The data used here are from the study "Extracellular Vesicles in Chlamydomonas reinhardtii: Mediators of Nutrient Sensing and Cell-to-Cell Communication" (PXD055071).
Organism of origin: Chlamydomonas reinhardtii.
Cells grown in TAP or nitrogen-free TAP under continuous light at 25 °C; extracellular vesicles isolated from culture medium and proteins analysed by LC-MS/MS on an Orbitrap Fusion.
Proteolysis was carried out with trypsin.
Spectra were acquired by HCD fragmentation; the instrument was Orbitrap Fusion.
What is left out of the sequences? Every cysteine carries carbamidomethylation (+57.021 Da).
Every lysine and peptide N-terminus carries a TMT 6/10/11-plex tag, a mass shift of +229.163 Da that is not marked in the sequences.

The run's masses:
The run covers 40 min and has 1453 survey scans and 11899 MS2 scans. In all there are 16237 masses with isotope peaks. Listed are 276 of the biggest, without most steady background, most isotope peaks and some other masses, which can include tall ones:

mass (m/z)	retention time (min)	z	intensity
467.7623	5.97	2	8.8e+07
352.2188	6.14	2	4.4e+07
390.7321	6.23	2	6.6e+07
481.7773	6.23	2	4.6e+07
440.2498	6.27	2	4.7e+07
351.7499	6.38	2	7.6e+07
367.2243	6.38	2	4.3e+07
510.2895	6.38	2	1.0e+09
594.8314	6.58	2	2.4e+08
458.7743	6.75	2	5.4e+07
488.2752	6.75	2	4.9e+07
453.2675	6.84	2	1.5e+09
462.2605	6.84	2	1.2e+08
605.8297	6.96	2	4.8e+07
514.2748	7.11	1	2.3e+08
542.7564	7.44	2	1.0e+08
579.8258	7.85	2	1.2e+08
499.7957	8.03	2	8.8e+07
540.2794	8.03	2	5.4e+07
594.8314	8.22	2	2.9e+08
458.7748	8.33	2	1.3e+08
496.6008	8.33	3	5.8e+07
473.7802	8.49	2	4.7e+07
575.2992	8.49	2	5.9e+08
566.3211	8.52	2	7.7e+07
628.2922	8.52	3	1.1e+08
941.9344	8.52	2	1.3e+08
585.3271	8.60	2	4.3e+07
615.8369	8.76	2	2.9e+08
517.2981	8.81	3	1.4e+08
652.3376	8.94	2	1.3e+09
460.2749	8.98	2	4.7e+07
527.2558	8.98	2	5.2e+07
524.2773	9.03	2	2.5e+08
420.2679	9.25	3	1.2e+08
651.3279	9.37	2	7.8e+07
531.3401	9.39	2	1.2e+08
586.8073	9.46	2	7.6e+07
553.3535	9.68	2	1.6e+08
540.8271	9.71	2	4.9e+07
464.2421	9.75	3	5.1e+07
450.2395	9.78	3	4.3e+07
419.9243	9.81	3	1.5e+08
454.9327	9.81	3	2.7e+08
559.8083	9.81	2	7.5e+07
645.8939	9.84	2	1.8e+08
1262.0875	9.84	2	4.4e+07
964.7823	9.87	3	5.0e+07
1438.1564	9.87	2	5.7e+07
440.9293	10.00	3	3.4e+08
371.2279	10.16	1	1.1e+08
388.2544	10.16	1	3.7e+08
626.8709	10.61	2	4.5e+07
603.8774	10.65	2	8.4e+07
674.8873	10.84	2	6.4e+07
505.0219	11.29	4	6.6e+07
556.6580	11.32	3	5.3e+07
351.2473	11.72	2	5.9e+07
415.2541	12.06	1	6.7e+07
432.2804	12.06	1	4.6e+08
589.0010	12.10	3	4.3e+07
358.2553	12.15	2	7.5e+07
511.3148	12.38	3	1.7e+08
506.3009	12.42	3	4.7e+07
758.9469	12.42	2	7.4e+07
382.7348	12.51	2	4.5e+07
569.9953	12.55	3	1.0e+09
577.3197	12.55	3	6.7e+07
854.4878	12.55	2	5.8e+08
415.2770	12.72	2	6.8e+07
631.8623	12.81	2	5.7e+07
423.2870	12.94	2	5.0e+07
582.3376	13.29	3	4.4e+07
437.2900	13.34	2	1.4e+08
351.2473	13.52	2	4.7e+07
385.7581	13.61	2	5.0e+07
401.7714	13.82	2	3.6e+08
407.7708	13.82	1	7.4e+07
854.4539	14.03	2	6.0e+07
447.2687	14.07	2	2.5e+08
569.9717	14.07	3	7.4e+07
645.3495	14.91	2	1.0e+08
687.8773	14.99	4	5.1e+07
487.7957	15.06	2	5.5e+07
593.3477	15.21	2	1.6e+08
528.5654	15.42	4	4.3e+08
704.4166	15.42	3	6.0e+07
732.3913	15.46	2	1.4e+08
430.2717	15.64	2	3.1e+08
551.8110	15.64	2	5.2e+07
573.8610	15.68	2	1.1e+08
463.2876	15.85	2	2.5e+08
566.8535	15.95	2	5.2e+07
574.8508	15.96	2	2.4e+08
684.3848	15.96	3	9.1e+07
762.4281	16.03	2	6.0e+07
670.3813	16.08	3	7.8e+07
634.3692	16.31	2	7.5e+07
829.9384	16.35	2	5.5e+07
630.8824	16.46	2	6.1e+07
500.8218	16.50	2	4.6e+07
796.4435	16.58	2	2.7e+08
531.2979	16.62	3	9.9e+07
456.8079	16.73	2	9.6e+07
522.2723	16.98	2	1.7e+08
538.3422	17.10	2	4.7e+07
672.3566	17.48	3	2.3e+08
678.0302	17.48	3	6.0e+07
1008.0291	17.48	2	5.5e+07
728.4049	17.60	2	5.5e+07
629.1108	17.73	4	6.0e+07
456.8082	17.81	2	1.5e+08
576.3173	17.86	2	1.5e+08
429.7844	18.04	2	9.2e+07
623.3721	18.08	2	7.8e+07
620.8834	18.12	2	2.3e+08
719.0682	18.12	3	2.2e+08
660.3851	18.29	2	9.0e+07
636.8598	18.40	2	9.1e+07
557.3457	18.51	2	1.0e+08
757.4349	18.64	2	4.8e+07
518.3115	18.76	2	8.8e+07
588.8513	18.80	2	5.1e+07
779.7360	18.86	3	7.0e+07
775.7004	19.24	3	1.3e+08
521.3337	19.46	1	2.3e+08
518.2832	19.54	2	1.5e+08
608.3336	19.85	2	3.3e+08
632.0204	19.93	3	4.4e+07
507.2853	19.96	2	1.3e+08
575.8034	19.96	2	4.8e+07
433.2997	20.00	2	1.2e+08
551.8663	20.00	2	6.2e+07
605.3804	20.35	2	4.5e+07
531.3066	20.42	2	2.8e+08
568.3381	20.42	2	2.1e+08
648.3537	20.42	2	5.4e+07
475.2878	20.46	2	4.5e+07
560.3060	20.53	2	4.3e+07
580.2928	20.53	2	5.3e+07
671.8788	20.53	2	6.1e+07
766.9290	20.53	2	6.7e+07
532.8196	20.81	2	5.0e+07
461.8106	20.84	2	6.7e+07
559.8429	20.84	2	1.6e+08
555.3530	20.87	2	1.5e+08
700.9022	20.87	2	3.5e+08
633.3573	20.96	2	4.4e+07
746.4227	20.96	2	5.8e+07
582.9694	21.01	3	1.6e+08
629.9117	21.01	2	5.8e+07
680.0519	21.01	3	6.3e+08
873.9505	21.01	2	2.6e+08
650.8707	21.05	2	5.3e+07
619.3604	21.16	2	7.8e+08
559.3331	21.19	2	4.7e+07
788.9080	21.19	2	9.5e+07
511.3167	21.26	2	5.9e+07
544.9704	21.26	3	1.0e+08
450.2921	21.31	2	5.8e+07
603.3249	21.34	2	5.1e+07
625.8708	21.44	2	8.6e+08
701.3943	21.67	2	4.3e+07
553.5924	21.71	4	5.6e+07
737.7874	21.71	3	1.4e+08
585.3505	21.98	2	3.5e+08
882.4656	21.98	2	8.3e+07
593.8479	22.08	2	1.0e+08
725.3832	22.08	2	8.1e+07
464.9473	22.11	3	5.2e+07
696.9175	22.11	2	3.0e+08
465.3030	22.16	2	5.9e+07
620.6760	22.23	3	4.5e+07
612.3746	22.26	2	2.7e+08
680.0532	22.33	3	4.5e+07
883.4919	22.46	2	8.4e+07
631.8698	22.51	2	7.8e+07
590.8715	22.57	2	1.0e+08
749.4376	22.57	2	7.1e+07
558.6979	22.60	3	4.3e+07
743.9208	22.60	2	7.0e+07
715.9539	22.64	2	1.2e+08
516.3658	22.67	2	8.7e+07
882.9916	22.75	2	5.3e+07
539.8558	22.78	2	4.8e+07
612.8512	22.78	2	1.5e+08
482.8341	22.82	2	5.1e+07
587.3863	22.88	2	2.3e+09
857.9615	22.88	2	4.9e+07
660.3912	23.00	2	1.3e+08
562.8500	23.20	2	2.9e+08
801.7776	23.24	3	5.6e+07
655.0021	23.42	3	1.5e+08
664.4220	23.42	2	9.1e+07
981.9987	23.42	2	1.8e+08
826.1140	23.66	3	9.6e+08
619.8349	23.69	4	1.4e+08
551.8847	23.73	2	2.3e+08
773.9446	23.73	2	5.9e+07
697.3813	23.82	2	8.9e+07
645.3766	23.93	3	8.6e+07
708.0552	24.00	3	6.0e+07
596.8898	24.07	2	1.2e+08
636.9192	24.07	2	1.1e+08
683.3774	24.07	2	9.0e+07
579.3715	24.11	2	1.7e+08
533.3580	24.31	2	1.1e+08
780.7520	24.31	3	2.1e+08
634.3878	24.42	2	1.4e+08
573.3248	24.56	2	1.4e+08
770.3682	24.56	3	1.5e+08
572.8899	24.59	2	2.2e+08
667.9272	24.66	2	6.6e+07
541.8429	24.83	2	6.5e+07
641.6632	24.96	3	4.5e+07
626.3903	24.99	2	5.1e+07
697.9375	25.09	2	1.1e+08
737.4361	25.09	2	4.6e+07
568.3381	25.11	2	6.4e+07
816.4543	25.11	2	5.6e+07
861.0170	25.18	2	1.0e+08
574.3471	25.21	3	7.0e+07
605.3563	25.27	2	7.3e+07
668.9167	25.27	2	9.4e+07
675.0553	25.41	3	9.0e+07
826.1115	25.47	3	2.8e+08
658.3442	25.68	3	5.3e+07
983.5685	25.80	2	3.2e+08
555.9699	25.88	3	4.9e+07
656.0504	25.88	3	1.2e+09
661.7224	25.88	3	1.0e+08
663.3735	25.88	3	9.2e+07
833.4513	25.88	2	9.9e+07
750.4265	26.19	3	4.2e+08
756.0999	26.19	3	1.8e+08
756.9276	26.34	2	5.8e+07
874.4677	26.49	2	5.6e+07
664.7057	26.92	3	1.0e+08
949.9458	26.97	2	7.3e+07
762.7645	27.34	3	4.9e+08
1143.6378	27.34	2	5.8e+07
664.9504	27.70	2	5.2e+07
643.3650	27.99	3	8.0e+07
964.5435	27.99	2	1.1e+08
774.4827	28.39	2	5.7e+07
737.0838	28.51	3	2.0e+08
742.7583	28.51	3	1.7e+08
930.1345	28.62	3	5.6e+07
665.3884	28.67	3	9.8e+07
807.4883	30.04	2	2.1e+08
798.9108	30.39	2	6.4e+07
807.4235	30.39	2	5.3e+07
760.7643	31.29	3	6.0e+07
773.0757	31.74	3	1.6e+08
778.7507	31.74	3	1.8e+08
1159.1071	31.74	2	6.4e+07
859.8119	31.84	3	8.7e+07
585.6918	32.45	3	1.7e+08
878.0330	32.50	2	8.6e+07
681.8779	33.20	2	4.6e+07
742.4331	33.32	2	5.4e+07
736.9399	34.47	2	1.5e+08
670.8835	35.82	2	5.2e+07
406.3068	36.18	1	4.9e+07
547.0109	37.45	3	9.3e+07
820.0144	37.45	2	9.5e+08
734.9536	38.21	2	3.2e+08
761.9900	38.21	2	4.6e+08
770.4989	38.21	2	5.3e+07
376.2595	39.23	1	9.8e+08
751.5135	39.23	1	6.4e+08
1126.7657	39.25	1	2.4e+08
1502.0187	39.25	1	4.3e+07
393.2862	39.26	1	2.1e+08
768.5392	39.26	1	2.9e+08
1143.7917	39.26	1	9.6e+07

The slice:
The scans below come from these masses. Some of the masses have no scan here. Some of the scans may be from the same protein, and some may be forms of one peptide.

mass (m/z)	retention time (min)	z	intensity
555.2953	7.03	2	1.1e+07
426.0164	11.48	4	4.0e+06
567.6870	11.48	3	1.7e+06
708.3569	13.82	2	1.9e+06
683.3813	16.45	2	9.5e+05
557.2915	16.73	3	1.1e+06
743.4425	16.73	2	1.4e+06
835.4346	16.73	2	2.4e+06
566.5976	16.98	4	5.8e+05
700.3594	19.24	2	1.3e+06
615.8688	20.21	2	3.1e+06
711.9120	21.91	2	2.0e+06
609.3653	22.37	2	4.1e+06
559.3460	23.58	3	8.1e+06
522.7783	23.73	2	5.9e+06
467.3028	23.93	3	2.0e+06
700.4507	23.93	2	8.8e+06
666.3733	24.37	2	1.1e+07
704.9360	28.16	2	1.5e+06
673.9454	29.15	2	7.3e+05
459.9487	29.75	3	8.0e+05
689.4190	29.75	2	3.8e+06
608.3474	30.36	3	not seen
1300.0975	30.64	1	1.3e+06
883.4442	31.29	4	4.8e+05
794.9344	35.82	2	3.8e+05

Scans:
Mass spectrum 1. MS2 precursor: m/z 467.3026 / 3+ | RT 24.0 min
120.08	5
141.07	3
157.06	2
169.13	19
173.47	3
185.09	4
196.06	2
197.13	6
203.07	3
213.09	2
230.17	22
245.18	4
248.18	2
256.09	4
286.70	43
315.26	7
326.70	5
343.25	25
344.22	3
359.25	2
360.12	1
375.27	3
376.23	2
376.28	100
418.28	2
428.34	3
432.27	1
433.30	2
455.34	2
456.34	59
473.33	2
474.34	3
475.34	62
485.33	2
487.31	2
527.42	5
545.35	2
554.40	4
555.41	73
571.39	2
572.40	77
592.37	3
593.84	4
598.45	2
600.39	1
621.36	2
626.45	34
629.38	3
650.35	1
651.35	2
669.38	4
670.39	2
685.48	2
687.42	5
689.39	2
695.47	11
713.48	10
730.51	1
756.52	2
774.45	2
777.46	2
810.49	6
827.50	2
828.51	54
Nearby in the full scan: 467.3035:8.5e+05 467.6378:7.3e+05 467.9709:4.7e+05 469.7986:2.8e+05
Annotated peaks: y1 (376.28); y3 (572.40); b3 (555.41); y2 (475.34); b2 (456.34); b6 (828.51); y3²⁺ (286.70); b4 (626.45); b1 (343.25); intact tag (230.17); internal PV-CO (169.13); b5-H2O (695.47); b5 (713.48); a1 (315.26); internal PV (197.13); b6-H2O (810.49); a3 (527.42); y4 (687.42); internal DP-CO (185.09); y4²⁺ (344.22); internal SD (203.07); a2 (428.34); y5 (774.45); internal DP (213.09); y1-NH3 (359.25); a4 (598.45)
Suggested sequence: ILVASDPVK
Confidence: almost certain

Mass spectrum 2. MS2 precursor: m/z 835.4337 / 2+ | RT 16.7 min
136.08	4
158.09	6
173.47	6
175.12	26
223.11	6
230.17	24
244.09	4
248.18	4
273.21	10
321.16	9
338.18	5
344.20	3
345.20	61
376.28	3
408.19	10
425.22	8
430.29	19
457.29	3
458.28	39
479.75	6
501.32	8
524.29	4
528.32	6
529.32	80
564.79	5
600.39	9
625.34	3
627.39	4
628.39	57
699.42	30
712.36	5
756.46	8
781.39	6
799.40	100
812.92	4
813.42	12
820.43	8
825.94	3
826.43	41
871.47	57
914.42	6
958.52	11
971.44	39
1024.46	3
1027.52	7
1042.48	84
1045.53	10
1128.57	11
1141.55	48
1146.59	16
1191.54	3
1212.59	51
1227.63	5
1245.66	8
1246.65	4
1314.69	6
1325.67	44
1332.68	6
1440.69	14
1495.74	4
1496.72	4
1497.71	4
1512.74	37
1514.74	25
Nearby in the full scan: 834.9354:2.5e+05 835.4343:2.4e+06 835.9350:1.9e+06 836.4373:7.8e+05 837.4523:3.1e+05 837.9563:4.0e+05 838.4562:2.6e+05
Annotated peaks: y7 (799.40); y10 (1042.48); b3 (529.32); b1 (345.20); b7 (871.47); b4 (628.39); y12 (1212.59); y11 (1141.55); y13 (1325.67); parent-H2O²⁺ (826.43); y9 (971.44); b2 (458.28); b5 (699.42); y1 (175.12); intact tag (230.17); a2 (430.29); b10 (1146.59); b10-H2O (1128.57); y3-NH3 (408.19); b9 (1045.53); y2-NH3 (321.16); a4 (600.39); y3 (425.22); b11 (1245.66); a3 (501.32); b9-H2O (1027.52); b12 (1332.68); y8 (914.42); y1-NH3 (158.09); y7-H2O (781.39); y6 (712.36); y2 (338.18); y4 (524.29); internal AGD (244.09); imm(Y) (136.08); y5 (625.34); y10-H2O (1024.46)
Suggested sequence: DLAVAGDSSTVSYR
Confidence: almost certain

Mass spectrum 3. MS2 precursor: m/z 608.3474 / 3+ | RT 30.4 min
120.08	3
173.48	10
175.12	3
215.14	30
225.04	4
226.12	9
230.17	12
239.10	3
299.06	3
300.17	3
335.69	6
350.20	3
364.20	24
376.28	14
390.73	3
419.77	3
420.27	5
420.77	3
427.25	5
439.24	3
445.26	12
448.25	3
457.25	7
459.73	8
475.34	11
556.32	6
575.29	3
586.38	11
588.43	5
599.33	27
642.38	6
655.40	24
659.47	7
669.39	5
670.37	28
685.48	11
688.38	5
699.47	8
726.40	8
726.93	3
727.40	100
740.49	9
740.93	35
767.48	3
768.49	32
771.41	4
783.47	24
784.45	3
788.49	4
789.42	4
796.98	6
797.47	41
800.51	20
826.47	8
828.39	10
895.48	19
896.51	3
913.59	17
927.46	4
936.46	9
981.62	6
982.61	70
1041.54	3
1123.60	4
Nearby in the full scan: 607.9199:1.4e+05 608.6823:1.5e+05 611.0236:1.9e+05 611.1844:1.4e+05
Annotated peaks: b4-H2O (670.37); y1 (376.28); intact tag (230.17); y2 (475.34); b6 (936.46); y4 (659.47); y3 (588.43); b4 (688.38); b5-H2O (771.41); y5 (788.49); b5 (789.42); b3 (575.29)
Suggested sequence: ESEITM[+15.9949]VEALVK
Confidence: highly likely

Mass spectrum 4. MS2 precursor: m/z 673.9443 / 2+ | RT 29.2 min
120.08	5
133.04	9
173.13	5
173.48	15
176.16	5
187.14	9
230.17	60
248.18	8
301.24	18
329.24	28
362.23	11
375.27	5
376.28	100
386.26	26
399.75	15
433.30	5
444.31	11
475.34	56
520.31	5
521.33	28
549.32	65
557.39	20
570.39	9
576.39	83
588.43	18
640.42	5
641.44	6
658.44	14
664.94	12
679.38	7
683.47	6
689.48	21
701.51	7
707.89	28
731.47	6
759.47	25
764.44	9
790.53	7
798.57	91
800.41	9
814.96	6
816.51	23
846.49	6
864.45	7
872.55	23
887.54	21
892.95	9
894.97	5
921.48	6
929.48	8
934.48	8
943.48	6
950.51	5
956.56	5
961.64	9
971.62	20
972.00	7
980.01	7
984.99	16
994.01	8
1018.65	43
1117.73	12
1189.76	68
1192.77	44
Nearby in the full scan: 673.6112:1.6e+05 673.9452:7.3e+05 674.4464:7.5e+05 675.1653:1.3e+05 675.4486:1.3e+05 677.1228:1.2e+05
Annotated peaks: y1 (376.28); y5 (798.57); b3 (549.32); intact tag (230.17); y2 (475.34); y7 (1018.65); b1 (329.24); a3 (521.33); b2 (386.26); b5 (759.47); b6 (872.55); b7 (971.62); y3 (588.43); a1 (301.24); parent-H2O²⁺ (664.94); y6 (961.64); y4 (701.51); a5 (731.47)
Suggested sequence: VGYPLLVK
Confidence: almost certain

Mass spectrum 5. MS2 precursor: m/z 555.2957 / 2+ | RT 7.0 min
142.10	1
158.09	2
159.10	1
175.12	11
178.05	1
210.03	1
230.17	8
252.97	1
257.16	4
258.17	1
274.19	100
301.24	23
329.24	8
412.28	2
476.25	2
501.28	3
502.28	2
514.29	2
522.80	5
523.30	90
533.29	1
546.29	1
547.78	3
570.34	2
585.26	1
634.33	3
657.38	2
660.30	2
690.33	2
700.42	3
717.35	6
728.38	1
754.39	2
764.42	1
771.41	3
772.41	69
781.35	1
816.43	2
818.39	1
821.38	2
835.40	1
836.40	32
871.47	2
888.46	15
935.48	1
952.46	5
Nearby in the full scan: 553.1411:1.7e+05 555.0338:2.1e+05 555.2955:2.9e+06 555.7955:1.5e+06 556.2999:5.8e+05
Annotated peaks: y2 (274.19); parent-CH4SO²⁺ (523.30); b6-CH4SO (772.41); b6 (836.40); a1 (301.24); y1 (175.12); b1 (329.24); intact tag (230.17); y7-CH4SO (717.35); y2-NH3 (257.16); y1-NH3 (158.09); b5-CH4SO (657.38); b2-CH4SO (412.28); y4 (476.25); b4-CH4SO (570.34); b7 (935.48); parent-H2O²⁺ (546.29); y7 (781.35); b6-H2O (818.39)
Suggested sequence: VM[+15.9949]GTSDVR
Confidence: almost certain

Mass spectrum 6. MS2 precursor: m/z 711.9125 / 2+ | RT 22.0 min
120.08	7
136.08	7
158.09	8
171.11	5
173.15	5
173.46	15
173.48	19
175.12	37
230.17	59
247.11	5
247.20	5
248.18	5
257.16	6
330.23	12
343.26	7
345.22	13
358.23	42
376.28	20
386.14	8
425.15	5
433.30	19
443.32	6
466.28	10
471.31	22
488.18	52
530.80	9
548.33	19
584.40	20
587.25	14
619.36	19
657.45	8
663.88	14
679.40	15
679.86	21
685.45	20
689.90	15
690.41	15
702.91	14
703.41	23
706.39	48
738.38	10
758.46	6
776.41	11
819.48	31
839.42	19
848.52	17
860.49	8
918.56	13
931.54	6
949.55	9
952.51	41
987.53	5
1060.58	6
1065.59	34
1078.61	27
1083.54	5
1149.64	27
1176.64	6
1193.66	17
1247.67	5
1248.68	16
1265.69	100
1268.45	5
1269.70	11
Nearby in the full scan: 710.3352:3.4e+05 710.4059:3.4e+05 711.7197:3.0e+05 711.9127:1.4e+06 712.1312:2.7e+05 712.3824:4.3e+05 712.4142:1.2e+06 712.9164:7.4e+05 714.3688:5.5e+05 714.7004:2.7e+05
Annotated peaks: intact tag (230.17); b1 (358.23); y8 (952.51); y1 (175.12); y9 (1065.59); b8 (1149.64); b7 (1078.61); parent-NH3²⁺ (703.41); b2 (471.31); b3 (584.40); b4 (685.45); y7 (839.42); b5 (848.52); b9 (1248.68); parent-H2O²⁺ (702.91); y3 (345.22); a1 (330.23); y6 (738.38); b6 (949.55); a4 (657.45); y1-NH3 (158.09); imm(Y) (136.08); b6-H2O (931.54); a2 (443.32); b7-H2O (1060.58); y2-NH3 (257.16)
Suggested sequence: QILTYTEAVR
Confidence: almost certain

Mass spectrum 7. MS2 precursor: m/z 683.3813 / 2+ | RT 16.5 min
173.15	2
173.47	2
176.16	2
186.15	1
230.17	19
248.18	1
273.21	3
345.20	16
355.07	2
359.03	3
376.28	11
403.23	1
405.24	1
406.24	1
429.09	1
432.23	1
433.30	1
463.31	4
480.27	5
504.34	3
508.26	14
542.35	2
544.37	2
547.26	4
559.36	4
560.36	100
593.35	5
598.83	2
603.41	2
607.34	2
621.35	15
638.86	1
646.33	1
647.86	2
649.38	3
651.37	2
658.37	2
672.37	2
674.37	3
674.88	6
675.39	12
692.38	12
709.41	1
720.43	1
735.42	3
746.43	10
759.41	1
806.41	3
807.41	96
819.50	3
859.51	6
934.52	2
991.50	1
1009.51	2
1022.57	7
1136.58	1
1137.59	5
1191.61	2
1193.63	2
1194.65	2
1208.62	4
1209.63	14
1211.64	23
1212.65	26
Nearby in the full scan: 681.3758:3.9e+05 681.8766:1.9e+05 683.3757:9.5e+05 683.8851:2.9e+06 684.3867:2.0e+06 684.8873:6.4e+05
Annotated peaks: intact tag (230.17); b3 (547.26); parent-H2O²⁺ (674.37); y5 (819.50); y3 (607.34); y6 (934.52); b2 (432.23); y4 (720.43); b4 (646.33); b7²⁺ (638.86); b5 (759.41)
Suggested sequence: SDDVLCKA
Confidence: highly likely

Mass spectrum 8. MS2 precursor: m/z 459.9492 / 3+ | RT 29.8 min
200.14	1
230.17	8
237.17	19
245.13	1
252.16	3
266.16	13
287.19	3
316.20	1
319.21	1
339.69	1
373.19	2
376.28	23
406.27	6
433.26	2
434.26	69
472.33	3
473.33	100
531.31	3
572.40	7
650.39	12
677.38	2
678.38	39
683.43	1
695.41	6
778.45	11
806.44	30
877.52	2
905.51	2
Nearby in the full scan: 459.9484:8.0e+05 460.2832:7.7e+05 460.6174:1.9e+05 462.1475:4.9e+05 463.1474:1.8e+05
Annotated peaks: y2 (473.33); b2 (434.26); b4 (678.38); b5 (806.44); y1 (376.28); y2²⁺ (237.17); a4 (650.39); a5 (778.45); intact tag (230.17); y3 (572.40); a2 (406.27); b3 (531.31); b1 (287.19); internal PFQ (373.19); a6 (877.52); b6 (905.51); y4-NH3 (683.43); internal FP (245.13)
Suggested sequence: GFPFQVPK
Confidence: almost certain

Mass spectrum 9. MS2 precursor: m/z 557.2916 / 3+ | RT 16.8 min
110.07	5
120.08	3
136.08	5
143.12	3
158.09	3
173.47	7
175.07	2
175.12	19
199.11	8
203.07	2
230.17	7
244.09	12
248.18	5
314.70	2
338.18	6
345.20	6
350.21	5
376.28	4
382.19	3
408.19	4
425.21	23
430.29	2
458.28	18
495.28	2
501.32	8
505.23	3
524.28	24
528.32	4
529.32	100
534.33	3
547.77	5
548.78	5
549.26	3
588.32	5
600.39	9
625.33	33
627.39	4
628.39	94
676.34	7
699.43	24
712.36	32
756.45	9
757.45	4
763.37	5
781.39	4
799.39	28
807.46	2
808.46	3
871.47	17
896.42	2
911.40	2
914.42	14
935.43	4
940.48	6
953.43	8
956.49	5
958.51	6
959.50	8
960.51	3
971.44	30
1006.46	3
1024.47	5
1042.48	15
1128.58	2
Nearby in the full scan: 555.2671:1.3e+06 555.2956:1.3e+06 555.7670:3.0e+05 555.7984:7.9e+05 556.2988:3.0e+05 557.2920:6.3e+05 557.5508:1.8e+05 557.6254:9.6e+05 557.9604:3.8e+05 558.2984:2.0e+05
The same neutral mass as scan 2, at another charge and at about the same time. The peaks in common include that scan's y3, y4, y5, y6, y7, y8, y9 and y10.
Annotated peaks: b3 (529.32); b4 (628.39); y5 (625.33); y6 (712.36); y9 (971.44); y7 (799.39); y4 (524.28); b5 (699.43); y3 (425.21); y1 (175.12); b2 (458.28); b7 (871.47); y10 (1042.48); y8 (914.42); internal AGD (244.09); b6 (756.45); a4 (600.39); y9-H2O (953.43); a3 (501.32); intact tag (230.17); b1 (345.20); y2 (338.18); b8 (958.51); imm(Y) (136.08); y10-H2O (1024.47); y3-NH3 (408.19); y7-H2O (781.39); y1-NH3 (158.09); a2 (430.29); y8-H2O (896.42); b10-H2O (1128.58); internal DS (203.07); internal SS (175.07)
Suggested sequence: DLAVAGDSSTVSYR
Confidence: almost certain

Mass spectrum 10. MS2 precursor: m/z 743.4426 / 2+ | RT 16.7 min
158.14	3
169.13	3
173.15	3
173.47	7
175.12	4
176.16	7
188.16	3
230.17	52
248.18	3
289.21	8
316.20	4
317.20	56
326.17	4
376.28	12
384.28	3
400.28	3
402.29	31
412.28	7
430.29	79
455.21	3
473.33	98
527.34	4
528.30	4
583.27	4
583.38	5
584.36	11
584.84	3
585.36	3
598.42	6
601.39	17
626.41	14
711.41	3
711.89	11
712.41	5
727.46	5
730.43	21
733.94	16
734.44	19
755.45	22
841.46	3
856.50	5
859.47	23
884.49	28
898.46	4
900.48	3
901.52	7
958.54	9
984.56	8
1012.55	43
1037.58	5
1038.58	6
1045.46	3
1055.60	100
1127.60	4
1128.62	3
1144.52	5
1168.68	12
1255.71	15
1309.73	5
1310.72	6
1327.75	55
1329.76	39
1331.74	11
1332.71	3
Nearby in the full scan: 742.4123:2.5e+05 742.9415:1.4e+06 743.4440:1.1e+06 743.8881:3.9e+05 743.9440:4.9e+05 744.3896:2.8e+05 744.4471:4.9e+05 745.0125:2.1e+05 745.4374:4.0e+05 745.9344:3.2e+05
Annotated peaks: nothing assigned
Suggested sequence: no peptide assigned
Part of the spectrum fits: SLPVEEQPK, charge 2, m/z 742.94; its peaks: y1 (376.28); b2 (430.29); y2 (473.33); b3 (527.34); y3 (601.39); b4 (626.41); y4 (730.43); b5 (755.45); y5 (859.47); b6 (884.49); y6 (958.54); b7 (1012.55); y7 (1055.60); y8 (1168.68)

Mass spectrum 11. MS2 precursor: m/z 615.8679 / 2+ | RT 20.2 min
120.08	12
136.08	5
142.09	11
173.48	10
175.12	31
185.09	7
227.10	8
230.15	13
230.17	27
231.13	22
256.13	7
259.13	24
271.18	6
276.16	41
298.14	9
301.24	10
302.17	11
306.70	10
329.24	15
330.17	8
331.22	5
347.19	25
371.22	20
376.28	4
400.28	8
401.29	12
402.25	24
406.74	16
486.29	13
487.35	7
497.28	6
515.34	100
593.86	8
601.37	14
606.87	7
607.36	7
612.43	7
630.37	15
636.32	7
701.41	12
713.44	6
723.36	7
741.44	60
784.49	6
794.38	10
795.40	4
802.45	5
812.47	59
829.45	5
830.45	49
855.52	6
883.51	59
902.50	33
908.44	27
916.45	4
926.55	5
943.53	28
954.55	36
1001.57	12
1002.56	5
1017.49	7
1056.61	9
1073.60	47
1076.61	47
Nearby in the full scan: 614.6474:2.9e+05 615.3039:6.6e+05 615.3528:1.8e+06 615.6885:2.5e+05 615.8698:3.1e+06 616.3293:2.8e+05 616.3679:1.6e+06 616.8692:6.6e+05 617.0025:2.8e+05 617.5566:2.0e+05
Annotated peaks: b6 (830.45); y8 (902.50); y1 (175.12); b7 (943.53); intact tag (230.17); b1 (329.24); b4 (630.37); y5 (601.37); y3 (401.29); b5 (701.41); a1 (301.24); b8 (1056.61); b2 (400.28); parent-NH3²⁺ (607.36); parent-H2O²⁺ (606.87); y2-NH3 (271.18); a6 (802.45)
Suggested sequence: VATEAELLR
Confidence: almost certain

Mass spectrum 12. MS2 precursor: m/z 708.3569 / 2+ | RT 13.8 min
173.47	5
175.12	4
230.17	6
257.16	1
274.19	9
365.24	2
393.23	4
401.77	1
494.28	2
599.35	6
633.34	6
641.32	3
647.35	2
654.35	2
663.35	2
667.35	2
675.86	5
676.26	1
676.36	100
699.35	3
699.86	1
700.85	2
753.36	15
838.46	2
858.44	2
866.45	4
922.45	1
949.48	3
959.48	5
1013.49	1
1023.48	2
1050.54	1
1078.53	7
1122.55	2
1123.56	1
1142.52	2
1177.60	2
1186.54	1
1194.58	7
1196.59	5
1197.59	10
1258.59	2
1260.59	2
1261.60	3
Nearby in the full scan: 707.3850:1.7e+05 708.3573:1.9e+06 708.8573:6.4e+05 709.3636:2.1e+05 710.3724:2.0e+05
Annotated peaks: parent-CH4SO²⁺ (676.36); b5 (753.36); y2 (274.19); b8-CH4SO (1078.53); intact tag (230.17); y5-CH4SO (599.35); y9-CH4SO (959.48); b6 (866.45); y1 (175.12); b1 (393.23); parent-H2O²⁺ (699.35); b7-CH4SO (949.48); y5 (663.35); a1 (365.24); a6 (838.46); y8-CH4SO (858.44); b8 (1142.52); b9-CH4SO (1177.60); b2 (494.28); y9 (1023.48); b7 (1013.49); y2-NH3 (257.16)
Suggested sequence: YTGSDLM[+15.9949]EVR
Confidence: almost certain

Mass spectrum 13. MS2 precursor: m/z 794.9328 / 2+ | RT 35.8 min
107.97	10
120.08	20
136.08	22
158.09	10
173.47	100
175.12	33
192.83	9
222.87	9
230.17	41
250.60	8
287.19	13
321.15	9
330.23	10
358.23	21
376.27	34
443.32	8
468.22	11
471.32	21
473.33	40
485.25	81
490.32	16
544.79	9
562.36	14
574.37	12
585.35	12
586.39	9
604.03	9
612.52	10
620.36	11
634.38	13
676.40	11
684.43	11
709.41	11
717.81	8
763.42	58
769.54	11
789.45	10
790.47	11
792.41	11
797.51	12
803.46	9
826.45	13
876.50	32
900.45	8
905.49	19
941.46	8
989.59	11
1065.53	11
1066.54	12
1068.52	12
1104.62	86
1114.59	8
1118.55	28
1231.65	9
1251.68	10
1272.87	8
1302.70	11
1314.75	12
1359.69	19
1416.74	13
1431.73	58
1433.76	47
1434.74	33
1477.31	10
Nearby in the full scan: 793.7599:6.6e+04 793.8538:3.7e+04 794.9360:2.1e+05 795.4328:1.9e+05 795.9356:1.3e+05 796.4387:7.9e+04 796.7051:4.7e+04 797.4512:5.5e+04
Annotated peaks: b8 (1104.62); y3 (485.25); b5 (763.42); intact tag (230.17); y1 (175.12); b6 (876.50); y8 (1118.55); imm(Y) (136.08); b2 (358.23); b3 (471.32); imm(F) (120.08); b1 (287.19); y6 (826.45); b4 (634.38); y3-NH3 (468.22); b7 (989.59); b9 (1251.68); a2 (330.23); y1-NH3 (158.09); y2-NH3 (321.15); y9 (1231.65); a3 (443.32)
Suggested sequence: GALYEIIDFYR
Confidence: almost certain

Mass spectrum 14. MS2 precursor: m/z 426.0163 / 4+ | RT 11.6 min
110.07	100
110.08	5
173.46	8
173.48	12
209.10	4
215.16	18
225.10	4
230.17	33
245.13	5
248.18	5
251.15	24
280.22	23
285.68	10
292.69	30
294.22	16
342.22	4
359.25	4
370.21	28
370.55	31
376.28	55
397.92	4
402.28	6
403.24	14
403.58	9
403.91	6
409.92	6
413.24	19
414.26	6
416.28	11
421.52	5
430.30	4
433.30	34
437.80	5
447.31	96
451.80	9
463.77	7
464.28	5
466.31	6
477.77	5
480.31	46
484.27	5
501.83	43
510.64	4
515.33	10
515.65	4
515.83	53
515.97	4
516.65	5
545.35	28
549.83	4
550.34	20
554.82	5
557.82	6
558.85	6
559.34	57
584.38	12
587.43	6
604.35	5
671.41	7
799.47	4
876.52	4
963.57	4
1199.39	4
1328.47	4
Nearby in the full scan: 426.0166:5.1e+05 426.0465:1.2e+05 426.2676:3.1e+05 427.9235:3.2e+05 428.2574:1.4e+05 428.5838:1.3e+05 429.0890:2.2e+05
Annotated peaks: imm(H) (110.07); y2 (447.31); b7²⁺ (559.34); y1 (376.28); b6²⁺ (515.83); b5²⁺ (480.31); intact tag (230.17); y3²⁺ (292.69); b7-H2O²⁺ (550.34); b1²⁺ (294.22); y3 (584.38); b3²⁺ (416.28); b4²⁺ (451.80); y4 (671.41); b1 (587.43); y9²⁺ (557.82); internal PF (245.13); parent-H2O⁴⁺ (421.52); y6 (799.47); internal SH (225.10); internal HA (209.10); y1-NH3 (359.25)
Suggested sequence: KPFAGASHAK
Confidence: almost certain

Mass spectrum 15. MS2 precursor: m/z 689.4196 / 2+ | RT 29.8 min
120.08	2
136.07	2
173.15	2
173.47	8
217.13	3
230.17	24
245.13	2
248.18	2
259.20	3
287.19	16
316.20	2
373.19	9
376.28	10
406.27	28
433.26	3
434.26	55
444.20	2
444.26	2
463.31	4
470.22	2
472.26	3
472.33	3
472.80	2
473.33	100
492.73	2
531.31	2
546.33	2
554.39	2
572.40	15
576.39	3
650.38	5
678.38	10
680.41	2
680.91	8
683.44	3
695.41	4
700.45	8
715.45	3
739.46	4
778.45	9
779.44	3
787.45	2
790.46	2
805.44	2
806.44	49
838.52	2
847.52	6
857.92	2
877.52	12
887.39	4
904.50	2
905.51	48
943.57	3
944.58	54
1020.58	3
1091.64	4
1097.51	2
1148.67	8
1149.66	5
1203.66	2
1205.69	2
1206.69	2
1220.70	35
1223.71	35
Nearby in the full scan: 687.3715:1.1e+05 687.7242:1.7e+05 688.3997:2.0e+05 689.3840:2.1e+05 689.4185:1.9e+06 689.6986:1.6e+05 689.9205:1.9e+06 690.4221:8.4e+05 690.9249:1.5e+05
Same neutral mass as scan 8, in a different charge state and at about the same time. The peaks in common include that scan's b2, b3, b4, b5, b6, y1, y2 and y3.
Annotated peaks: y2 (473.33); b2 (434.26); y6 (944.58); b5 (806.44); b6 (905.51); a2 (406.27); intact tag (230.17); b1 (287.19); y3 (572.40); a6 (877.52); b4 (678.38); y1 (376.28); a5 (778.45); internal PFQ (373.19); y4 (700.45); y5 (847.52); a4 (650.38); y7 (1091.64); a1 (259.20); internal FP-CO (217.13); internal PFQV (472.26); y7²⁺ (546.33); internal FP (245.13); y6²⁺ (472.80); parent-H2O²⁺ (680.41); y3-H2O (554.39); imm(F) (120.08); b3 (531.31)
Suggested sequence: GFPFQVPK
Confidence: almost certain

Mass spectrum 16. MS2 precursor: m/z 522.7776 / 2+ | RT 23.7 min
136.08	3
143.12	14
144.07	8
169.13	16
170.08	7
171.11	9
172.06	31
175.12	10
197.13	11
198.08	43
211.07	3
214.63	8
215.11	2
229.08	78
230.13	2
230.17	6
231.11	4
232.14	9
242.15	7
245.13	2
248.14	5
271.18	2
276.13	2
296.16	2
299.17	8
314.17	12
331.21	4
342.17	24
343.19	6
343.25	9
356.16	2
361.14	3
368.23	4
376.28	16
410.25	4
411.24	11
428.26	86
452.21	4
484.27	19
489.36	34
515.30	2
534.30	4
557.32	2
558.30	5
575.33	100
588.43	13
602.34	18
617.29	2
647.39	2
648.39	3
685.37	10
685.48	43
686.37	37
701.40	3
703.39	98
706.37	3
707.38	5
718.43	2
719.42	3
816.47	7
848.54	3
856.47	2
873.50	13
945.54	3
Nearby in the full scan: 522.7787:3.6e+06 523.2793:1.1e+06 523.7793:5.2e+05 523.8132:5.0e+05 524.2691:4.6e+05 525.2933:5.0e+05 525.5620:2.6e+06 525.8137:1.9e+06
Annotated peaks: nothing assigned
Suggested sequence: none found

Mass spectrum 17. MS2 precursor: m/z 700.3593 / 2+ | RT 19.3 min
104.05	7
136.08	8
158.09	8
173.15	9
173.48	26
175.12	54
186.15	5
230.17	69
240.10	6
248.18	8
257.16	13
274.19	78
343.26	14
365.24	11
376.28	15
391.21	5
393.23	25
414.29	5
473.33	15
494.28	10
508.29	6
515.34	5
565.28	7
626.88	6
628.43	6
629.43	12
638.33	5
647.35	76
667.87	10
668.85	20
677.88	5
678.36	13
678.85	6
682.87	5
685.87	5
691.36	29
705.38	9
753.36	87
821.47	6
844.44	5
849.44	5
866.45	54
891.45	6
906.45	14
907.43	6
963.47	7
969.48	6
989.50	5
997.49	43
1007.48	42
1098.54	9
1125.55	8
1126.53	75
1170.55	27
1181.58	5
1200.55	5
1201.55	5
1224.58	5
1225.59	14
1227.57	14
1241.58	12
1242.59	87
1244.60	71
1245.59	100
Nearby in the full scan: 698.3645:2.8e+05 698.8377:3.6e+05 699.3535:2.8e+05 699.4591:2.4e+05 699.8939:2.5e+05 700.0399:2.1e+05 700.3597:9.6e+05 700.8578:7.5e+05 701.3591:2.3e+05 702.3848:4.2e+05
Against scan 12, this peptide measures about 16.00 Da lighter. Shared peaks include that scan's b1, b2, b5, b6, y1 and y2. Moved by the same mass: that scan's b7 to 997.49, b8 to 1126.53, y5 to 647.35, y9 to 1007.48.
Annotated peaks: b5 (753.36); y2 (274.19); y5 (647.35); b8 (1126.53); intact tag (230.17); b6 (866.45); y1 (175.12); b7 (997.49); y9 (1007.48); parent-H2O²⁺ (691.36); b1 (393.23); b9 (1225.59); y2-NH3 (257.16); a1 (365.24); b2 (494.28); a8 (1098.54); imm(Y) (136.08); y1-NH3 (158.09); imm(M) (104.05); b4 (638.33)
Suggested sequence: YTGSDLMEVR
Confidence: almost certain

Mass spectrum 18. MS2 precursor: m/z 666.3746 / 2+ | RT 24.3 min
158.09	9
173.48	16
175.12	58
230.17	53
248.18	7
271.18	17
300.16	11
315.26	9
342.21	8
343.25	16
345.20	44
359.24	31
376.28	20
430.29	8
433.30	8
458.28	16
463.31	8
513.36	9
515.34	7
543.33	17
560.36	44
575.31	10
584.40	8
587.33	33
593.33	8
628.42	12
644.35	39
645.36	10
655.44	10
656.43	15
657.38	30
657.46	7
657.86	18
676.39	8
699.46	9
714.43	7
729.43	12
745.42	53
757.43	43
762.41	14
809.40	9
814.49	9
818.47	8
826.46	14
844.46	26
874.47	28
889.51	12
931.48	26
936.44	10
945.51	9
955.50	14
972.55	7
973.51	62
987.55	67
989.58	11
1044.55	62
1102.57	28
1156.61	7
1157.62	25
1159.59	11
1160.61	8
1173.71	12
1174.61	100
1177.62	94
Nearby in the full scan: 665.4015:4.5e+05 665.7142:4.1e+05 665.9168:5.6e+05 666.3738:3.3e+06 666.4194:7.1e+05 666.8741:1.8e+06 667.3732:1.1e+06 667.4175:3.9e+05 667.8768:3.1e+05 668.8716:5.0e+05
Annotated peaks: y9 (987.55); b7 (973.51); b8 (1044.55); y1 (175.12); intact tag (230.17); y7 (745.42); b1 (345.20); b5 (757.43); b4 (644.35); b3 (587.33); y3 (359.24); parent-H2O²⁺ (657.38); y8 (874.47); b6 (844.46); b9 (1157.62); parent-NH3²⁺ (657.86); y2-NH3 (271.18); b2 (458.28); b6-H2O (826.46); b7-H2O (955.50); a5 (729.43); internal LEG (300.16); y5 (575.31); y1-NH3 (158.09); a2 (430.29); y3-NH3 (342.21)
Suggested sequence: DLEGISEALR
Confidence: almost certain

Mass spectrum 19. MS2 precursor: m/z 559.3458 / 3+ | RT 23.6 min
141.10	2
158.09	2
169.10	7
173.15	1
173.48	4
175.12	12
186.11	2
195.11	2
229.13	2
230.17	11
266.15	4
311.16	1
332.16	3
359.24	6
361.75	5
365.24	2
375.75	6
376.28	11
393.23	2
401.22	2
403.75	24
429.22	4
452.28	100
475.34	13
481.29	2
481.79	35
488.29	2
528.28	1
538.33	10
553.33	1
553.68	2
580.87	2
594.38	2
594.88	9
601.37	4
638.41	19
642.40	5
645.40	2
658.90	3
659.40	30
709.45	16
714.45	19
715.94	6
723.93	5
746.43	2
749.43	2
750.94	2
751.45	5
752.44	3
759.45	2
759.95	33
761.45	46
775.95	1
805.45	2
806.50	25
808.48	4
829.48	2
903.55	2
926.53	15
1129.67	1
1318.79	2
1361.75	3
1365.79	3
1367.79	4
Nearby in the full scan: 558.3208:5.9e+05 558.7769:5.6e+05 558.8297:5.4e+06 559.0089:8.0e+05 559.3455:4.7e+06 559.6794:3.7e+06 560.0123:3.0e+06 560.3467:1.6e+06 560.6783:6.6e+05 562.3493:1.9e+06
Annotated peaks: b4²⁺ (481.79); b7²⁺ (659.40); y6 (714.45); y8 (926.53); y1 (175.12); intact tag (230.17); b5²⁺ (538.33); b6²⁺ (594.88); b8²⁺ (715.94); b2²⁺ (375.75); y3 (359.24); y9²⁺ (642.40); b9²⁺ (751.45); y5 (601.37); y2-NH3 (229.13); b1 (393.23); a1 (365.24); y7 (829.48); y4 (488.29); y1-NH3 (158.09)
Suggested sequence: YKPDIIEIAR
Confidence: almost certain

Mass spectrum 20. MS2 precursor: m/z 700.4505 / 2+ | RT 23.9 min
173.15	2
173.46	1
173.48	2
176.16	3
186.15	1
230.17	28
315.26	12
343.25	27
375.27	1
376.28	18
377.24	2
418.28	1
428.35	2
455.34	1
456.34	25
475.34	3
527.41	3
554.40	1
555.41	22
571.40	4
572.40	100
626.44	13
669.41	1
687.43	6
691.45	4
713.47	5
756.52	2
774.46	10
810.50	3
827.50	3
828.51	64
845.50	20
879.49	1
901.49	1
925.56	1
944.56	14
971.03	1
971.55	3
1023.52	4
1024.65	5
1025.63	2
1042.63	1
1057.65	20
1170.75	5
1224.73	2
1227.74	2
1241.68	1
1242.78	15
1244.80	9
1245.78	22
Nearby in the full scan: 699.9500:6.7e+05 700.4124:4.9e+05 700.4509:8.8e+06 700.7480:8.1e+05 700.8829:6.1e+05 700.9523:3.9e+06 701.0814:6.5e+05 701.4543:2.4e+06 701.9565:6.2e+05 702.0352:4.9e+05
The same neutral mass as scan 1, at another charge and at about the same time. Shared peaks include that scan's b4, b5, b6, y1, y2, y3, y4 and y5.
Annotated peaks: y3 (572.40); b6 (828.51); intact tag (230.17); b1 (343.25); b2 (456.34); b3 (555.41); y8 (1057.65); y6 (845.50); y1 (376.28); y7 (944.56); b4 (626.44); a1 (315.26); y5 (774.46); y4 (687.43); b5 (713.47); parent-H2O²⁺ (691.45); a3 (527.41); b6-H2O (810.50); y2 (475.34); a2 (428.35); b7 (925.56); y4-H2O (669.41)
Suggested sequence: ILVASDPVK
Confidence: almost certain

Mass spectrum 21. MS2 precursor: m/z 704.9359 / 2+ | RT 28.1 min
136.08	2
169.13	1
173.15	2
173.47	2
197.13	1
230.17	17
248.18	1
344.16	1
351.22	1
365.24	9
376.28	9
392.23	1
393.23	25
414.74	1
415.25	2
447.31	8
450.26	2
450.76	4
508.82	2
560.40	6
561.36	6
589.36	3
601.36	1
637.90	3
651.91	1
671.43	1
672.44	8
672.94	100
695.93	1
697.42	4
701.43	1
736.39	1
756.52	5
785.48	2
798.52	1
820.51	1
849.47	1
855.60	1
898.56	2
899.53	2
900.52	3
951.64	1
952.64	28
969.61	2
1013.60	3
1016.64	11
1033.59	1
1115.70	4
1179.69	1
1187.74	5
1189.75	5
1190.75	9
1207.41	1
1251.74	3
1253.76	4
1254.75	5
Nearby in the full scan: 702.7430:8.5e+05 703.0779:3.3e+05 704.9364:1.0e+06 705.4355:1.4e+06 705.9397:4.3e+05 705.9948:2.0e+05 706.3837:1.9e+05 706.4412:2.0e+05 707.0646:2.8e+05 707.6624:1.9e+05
Annotated peaks: parent-CH4SO²⁺ (672.94); y7-CH4SO (952.64); b1 (393.23); intact tag (230.17); y7 (1016.64); a1 (365.24); y1 (376.28); y2 (447.31); y3 (560.40); a3 (561.36); y5-CH4SO (756.52); b3 (589.36); imm(Y) (136.08); b6-CH4SO (898.56); y7²⁺ (508.82); b5-CH4SO (785.48); b4 (736.39); internal PVM[+15.9949] (344.16); parent-H2O²⁺ (695.93); y5 (820.51); b5 (849.47); b7 (1033.59)
Suggested sequence: YPVM[+15.9949]LLAK
Confidence: almost certain

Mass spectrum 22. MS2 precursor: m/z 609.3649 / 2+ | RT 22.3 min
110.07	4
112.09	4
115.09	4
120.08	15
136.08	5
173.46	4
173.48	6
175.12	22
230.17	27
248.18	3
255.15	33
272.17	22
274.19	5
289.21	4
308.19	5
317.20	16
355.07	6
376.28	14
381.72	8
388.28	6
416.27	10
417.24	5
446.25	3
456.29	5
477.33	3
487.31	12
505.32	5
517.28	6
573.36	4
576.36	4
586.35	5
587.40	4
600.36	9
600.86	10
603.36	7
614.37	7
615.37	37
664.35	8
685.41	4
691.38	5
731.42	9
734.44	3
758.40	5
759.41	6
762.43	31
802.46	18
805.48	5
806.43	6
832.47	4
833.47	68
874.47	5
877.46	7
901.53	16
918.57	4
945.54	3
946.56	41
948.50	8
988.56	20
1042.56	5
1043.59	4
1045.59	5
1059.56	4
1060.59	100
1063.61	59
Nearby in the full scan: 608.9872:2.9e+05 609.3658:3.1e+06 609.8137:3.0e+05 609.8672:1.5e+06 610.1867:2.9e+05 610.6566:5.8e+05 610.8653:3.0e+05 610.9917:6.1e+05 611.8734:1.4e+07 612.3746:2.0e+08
Annotated peaks: b6 (833.47); b7 (946.56); b4 (615.37); y2-NH3 (255.15); b5 (762.43); intact tag (230.17); y1 (175.12); y2 (272.17); y7 (802.46); y8 (901.53); b1 (317.20); imm(F) (120.08); b3 (487.31); parent-NH3²⁺ (600.86); b2 (416.27); y6 (731.42); parent-H2O²⁺ (600.36); y5 (603.36); a2 (388.28); y4 (456.29); a6 (805.48); a7 (918.57); a1 (289.21); imm(R-NH3) (112.09); a5 (734.44)
Suggested sequence: SVAQFAIPR
Confidence: almost certain

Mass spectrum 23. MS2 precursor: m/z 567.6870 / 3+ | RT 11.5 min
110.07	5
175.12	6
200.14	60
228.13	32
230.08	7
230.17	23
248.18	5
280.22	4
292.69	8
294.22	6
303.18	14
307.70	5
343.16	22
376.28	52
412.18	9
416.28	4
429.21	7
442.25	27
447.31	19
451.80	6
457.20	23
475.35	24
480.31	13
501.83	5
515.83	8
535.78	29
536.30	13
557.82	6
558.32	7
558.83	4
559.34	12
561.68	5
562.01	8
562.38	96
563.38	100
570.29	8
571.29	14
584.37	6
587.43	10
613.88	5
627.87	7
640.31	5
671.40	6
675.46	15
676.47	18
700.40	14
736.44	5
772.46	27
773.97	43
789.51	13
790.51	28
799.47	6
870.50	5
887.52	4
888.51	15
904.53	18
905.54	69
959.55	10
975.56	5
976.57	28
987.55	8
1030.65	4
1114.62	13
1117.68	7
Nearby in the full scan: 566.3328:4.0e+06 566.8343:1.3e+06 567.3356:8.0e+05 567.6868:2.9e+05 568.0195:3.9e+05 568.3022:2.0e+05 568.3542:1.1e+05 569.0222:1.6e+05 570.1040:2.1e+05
Same neutral mass as scan 14, at another charge and at about the same time. Shared peaks include scan 14's b7²⁺, y1, y2, y3, y3²⁺, y4, y6 and y9²⁺.
Annotated peaks: y1 (376.28); intact tag (230.17); y2 (447.31); y9 (1114.62); b5²⁺ (480.31); b7²⁺ (559.34); b1 (587.43); parent-NH3³⁺ (562.01); b6²⁺ (515.83); y3²⁺ (292.69); y9²⁺ isotope (558.32); b7 (1117.68); b8²⁺ (627.87); y4 (671.40); y3 (584.37); b4²⁺ (451.80); y6 (799.47); b1²⁺ (294.22); y9²⁺ (557.82); parent-H2O³⁺ (561.68); y7 (870.50); imm(H) (110.07); b6 (1030.65); b3²⁺ (416.28)
Suggested sequence: KPFAGASHAK
Confidence: almost certain

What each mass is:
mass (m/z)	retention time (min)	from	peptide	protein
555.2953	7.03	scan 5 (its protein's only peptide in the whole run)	VM[+15.9949]GTSDVR	RPL31 (rests on one peptide)
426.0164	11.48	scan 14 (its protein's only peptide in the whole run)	KPFAGASHAK	Uncharacterized protein (A8IJQ4) (rests on one peptide)
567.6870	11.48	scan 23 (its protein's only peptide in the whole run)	KPFAGASHAK	Uncharacterized protein (A8IJQ4) (rests on one peptide)
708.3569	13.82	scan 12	YTGSDLM[+15.9949]EVR	Carbamoyl phosphate synthase arginine-specific large chain, chloroplastic (A0A2K3DGA4)
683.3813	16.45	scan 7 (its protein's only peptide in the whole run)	SDDVLCKA	20 kDa chaperonin, chloroplastic (A8IJY7) (rests on one peptide)
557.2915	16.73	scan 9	DLAVAGDSSTVSYR	CoA carboxyltransferase N-terminal domain-containing protein (A0A2K3D1L8)
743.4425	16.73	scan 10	unknown	-
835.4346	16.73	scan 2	DLAVAGDSSTVSYR	CoA carboxyltransferase N-terminal domain-containing protein (A0A2K3D1L8)
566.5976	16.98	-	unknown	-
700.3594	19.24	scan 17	YTGSDLMEVR	Carbamoyl phosphate synthase arginine-specific large chain, chloroplastic (A0A2K3DGA4)
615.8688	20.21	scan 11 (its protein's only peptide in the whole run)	VATEAELLR	Uncharacterized protein (A0A2K3CTG0) (rests on one peptide)
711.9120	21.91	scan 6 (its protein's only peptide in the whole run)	QILTYTEAVR	Uncharacterized protein (A0A2K3D3K4) (rests on one peptide)
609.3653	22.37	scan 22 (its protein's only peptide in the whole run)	SVAQFAIPR	EZY18 (rests on one peptide)
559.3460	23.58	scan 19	YKPDIIEIAR	Carbamoyl phosphate synthase arginine-specific large chain, chloroplastic (A0A2K3DGA4)
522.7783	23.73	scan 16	unknown	-
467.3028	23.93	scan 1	ILVASDPVK	peptidylprolyl isomerase (A8IRU6)
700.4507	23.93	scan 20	ILVASDPVK	peptidylprolyl isomerase (A8IRU6)
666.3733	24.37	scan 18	DLEGISEALR	peptidylprolyl isomerase (A8IRU6)
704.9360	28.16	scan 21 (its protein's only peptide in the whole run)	YPVM[+15.9949]LLAK	Adenosine kinase (A0A2K3DZ72) (rests on one peptide)
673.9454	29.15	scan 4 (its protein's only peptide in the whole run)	VGYPLLVK	Uncharacterized protein (A0A2K3DNT9) (rests on one peptide)
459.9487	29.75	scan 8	GFPFQVPK	peptidylprolyl isomerase (A8IRU6)
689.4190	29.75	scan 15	GFPFQVPK	peptidylprolyl isomerase (A8IRU6)
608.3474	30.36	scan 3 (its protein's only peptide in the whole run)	ESEITM[+15.9949]VEALVK	Uncharacterized protein (A0A2K3D9N8) (rests on one peptide)
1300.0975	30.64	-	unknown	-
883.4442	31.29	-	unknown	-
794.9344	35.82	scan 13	GALYEIIDFYR	CoA carboxyltransferase N-terminal domain-containing protein (A0A2K3D1L8)

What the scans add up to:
- Scans 1, 8, 15, 18 and 20: 3 peptides of peptidylprolyl isomerase (CHLRE_03g189800v5, A8IRU6). These scans cover residues 73-81, 104-113 and 200-207 of its 413 residues.
- Scans 2, 9 and 13: 2 peptides of CoA carboxyltransferase N-terminal domain-containing protein (CHLRE_12g484000v5, A0A2K3D1L8). These scans cover residues 314-324 and 367-380 of its 455 residues.
- Scans 12, 17 and 19: 2 peptides of Carbamoyl phosphate synthase arginine-specific large chain, chloroplastic (CHLRE_08g358580v5, A0A2K3DGA4). These scans cover residues 584-593 and 1045-1054 of its 1177 residues.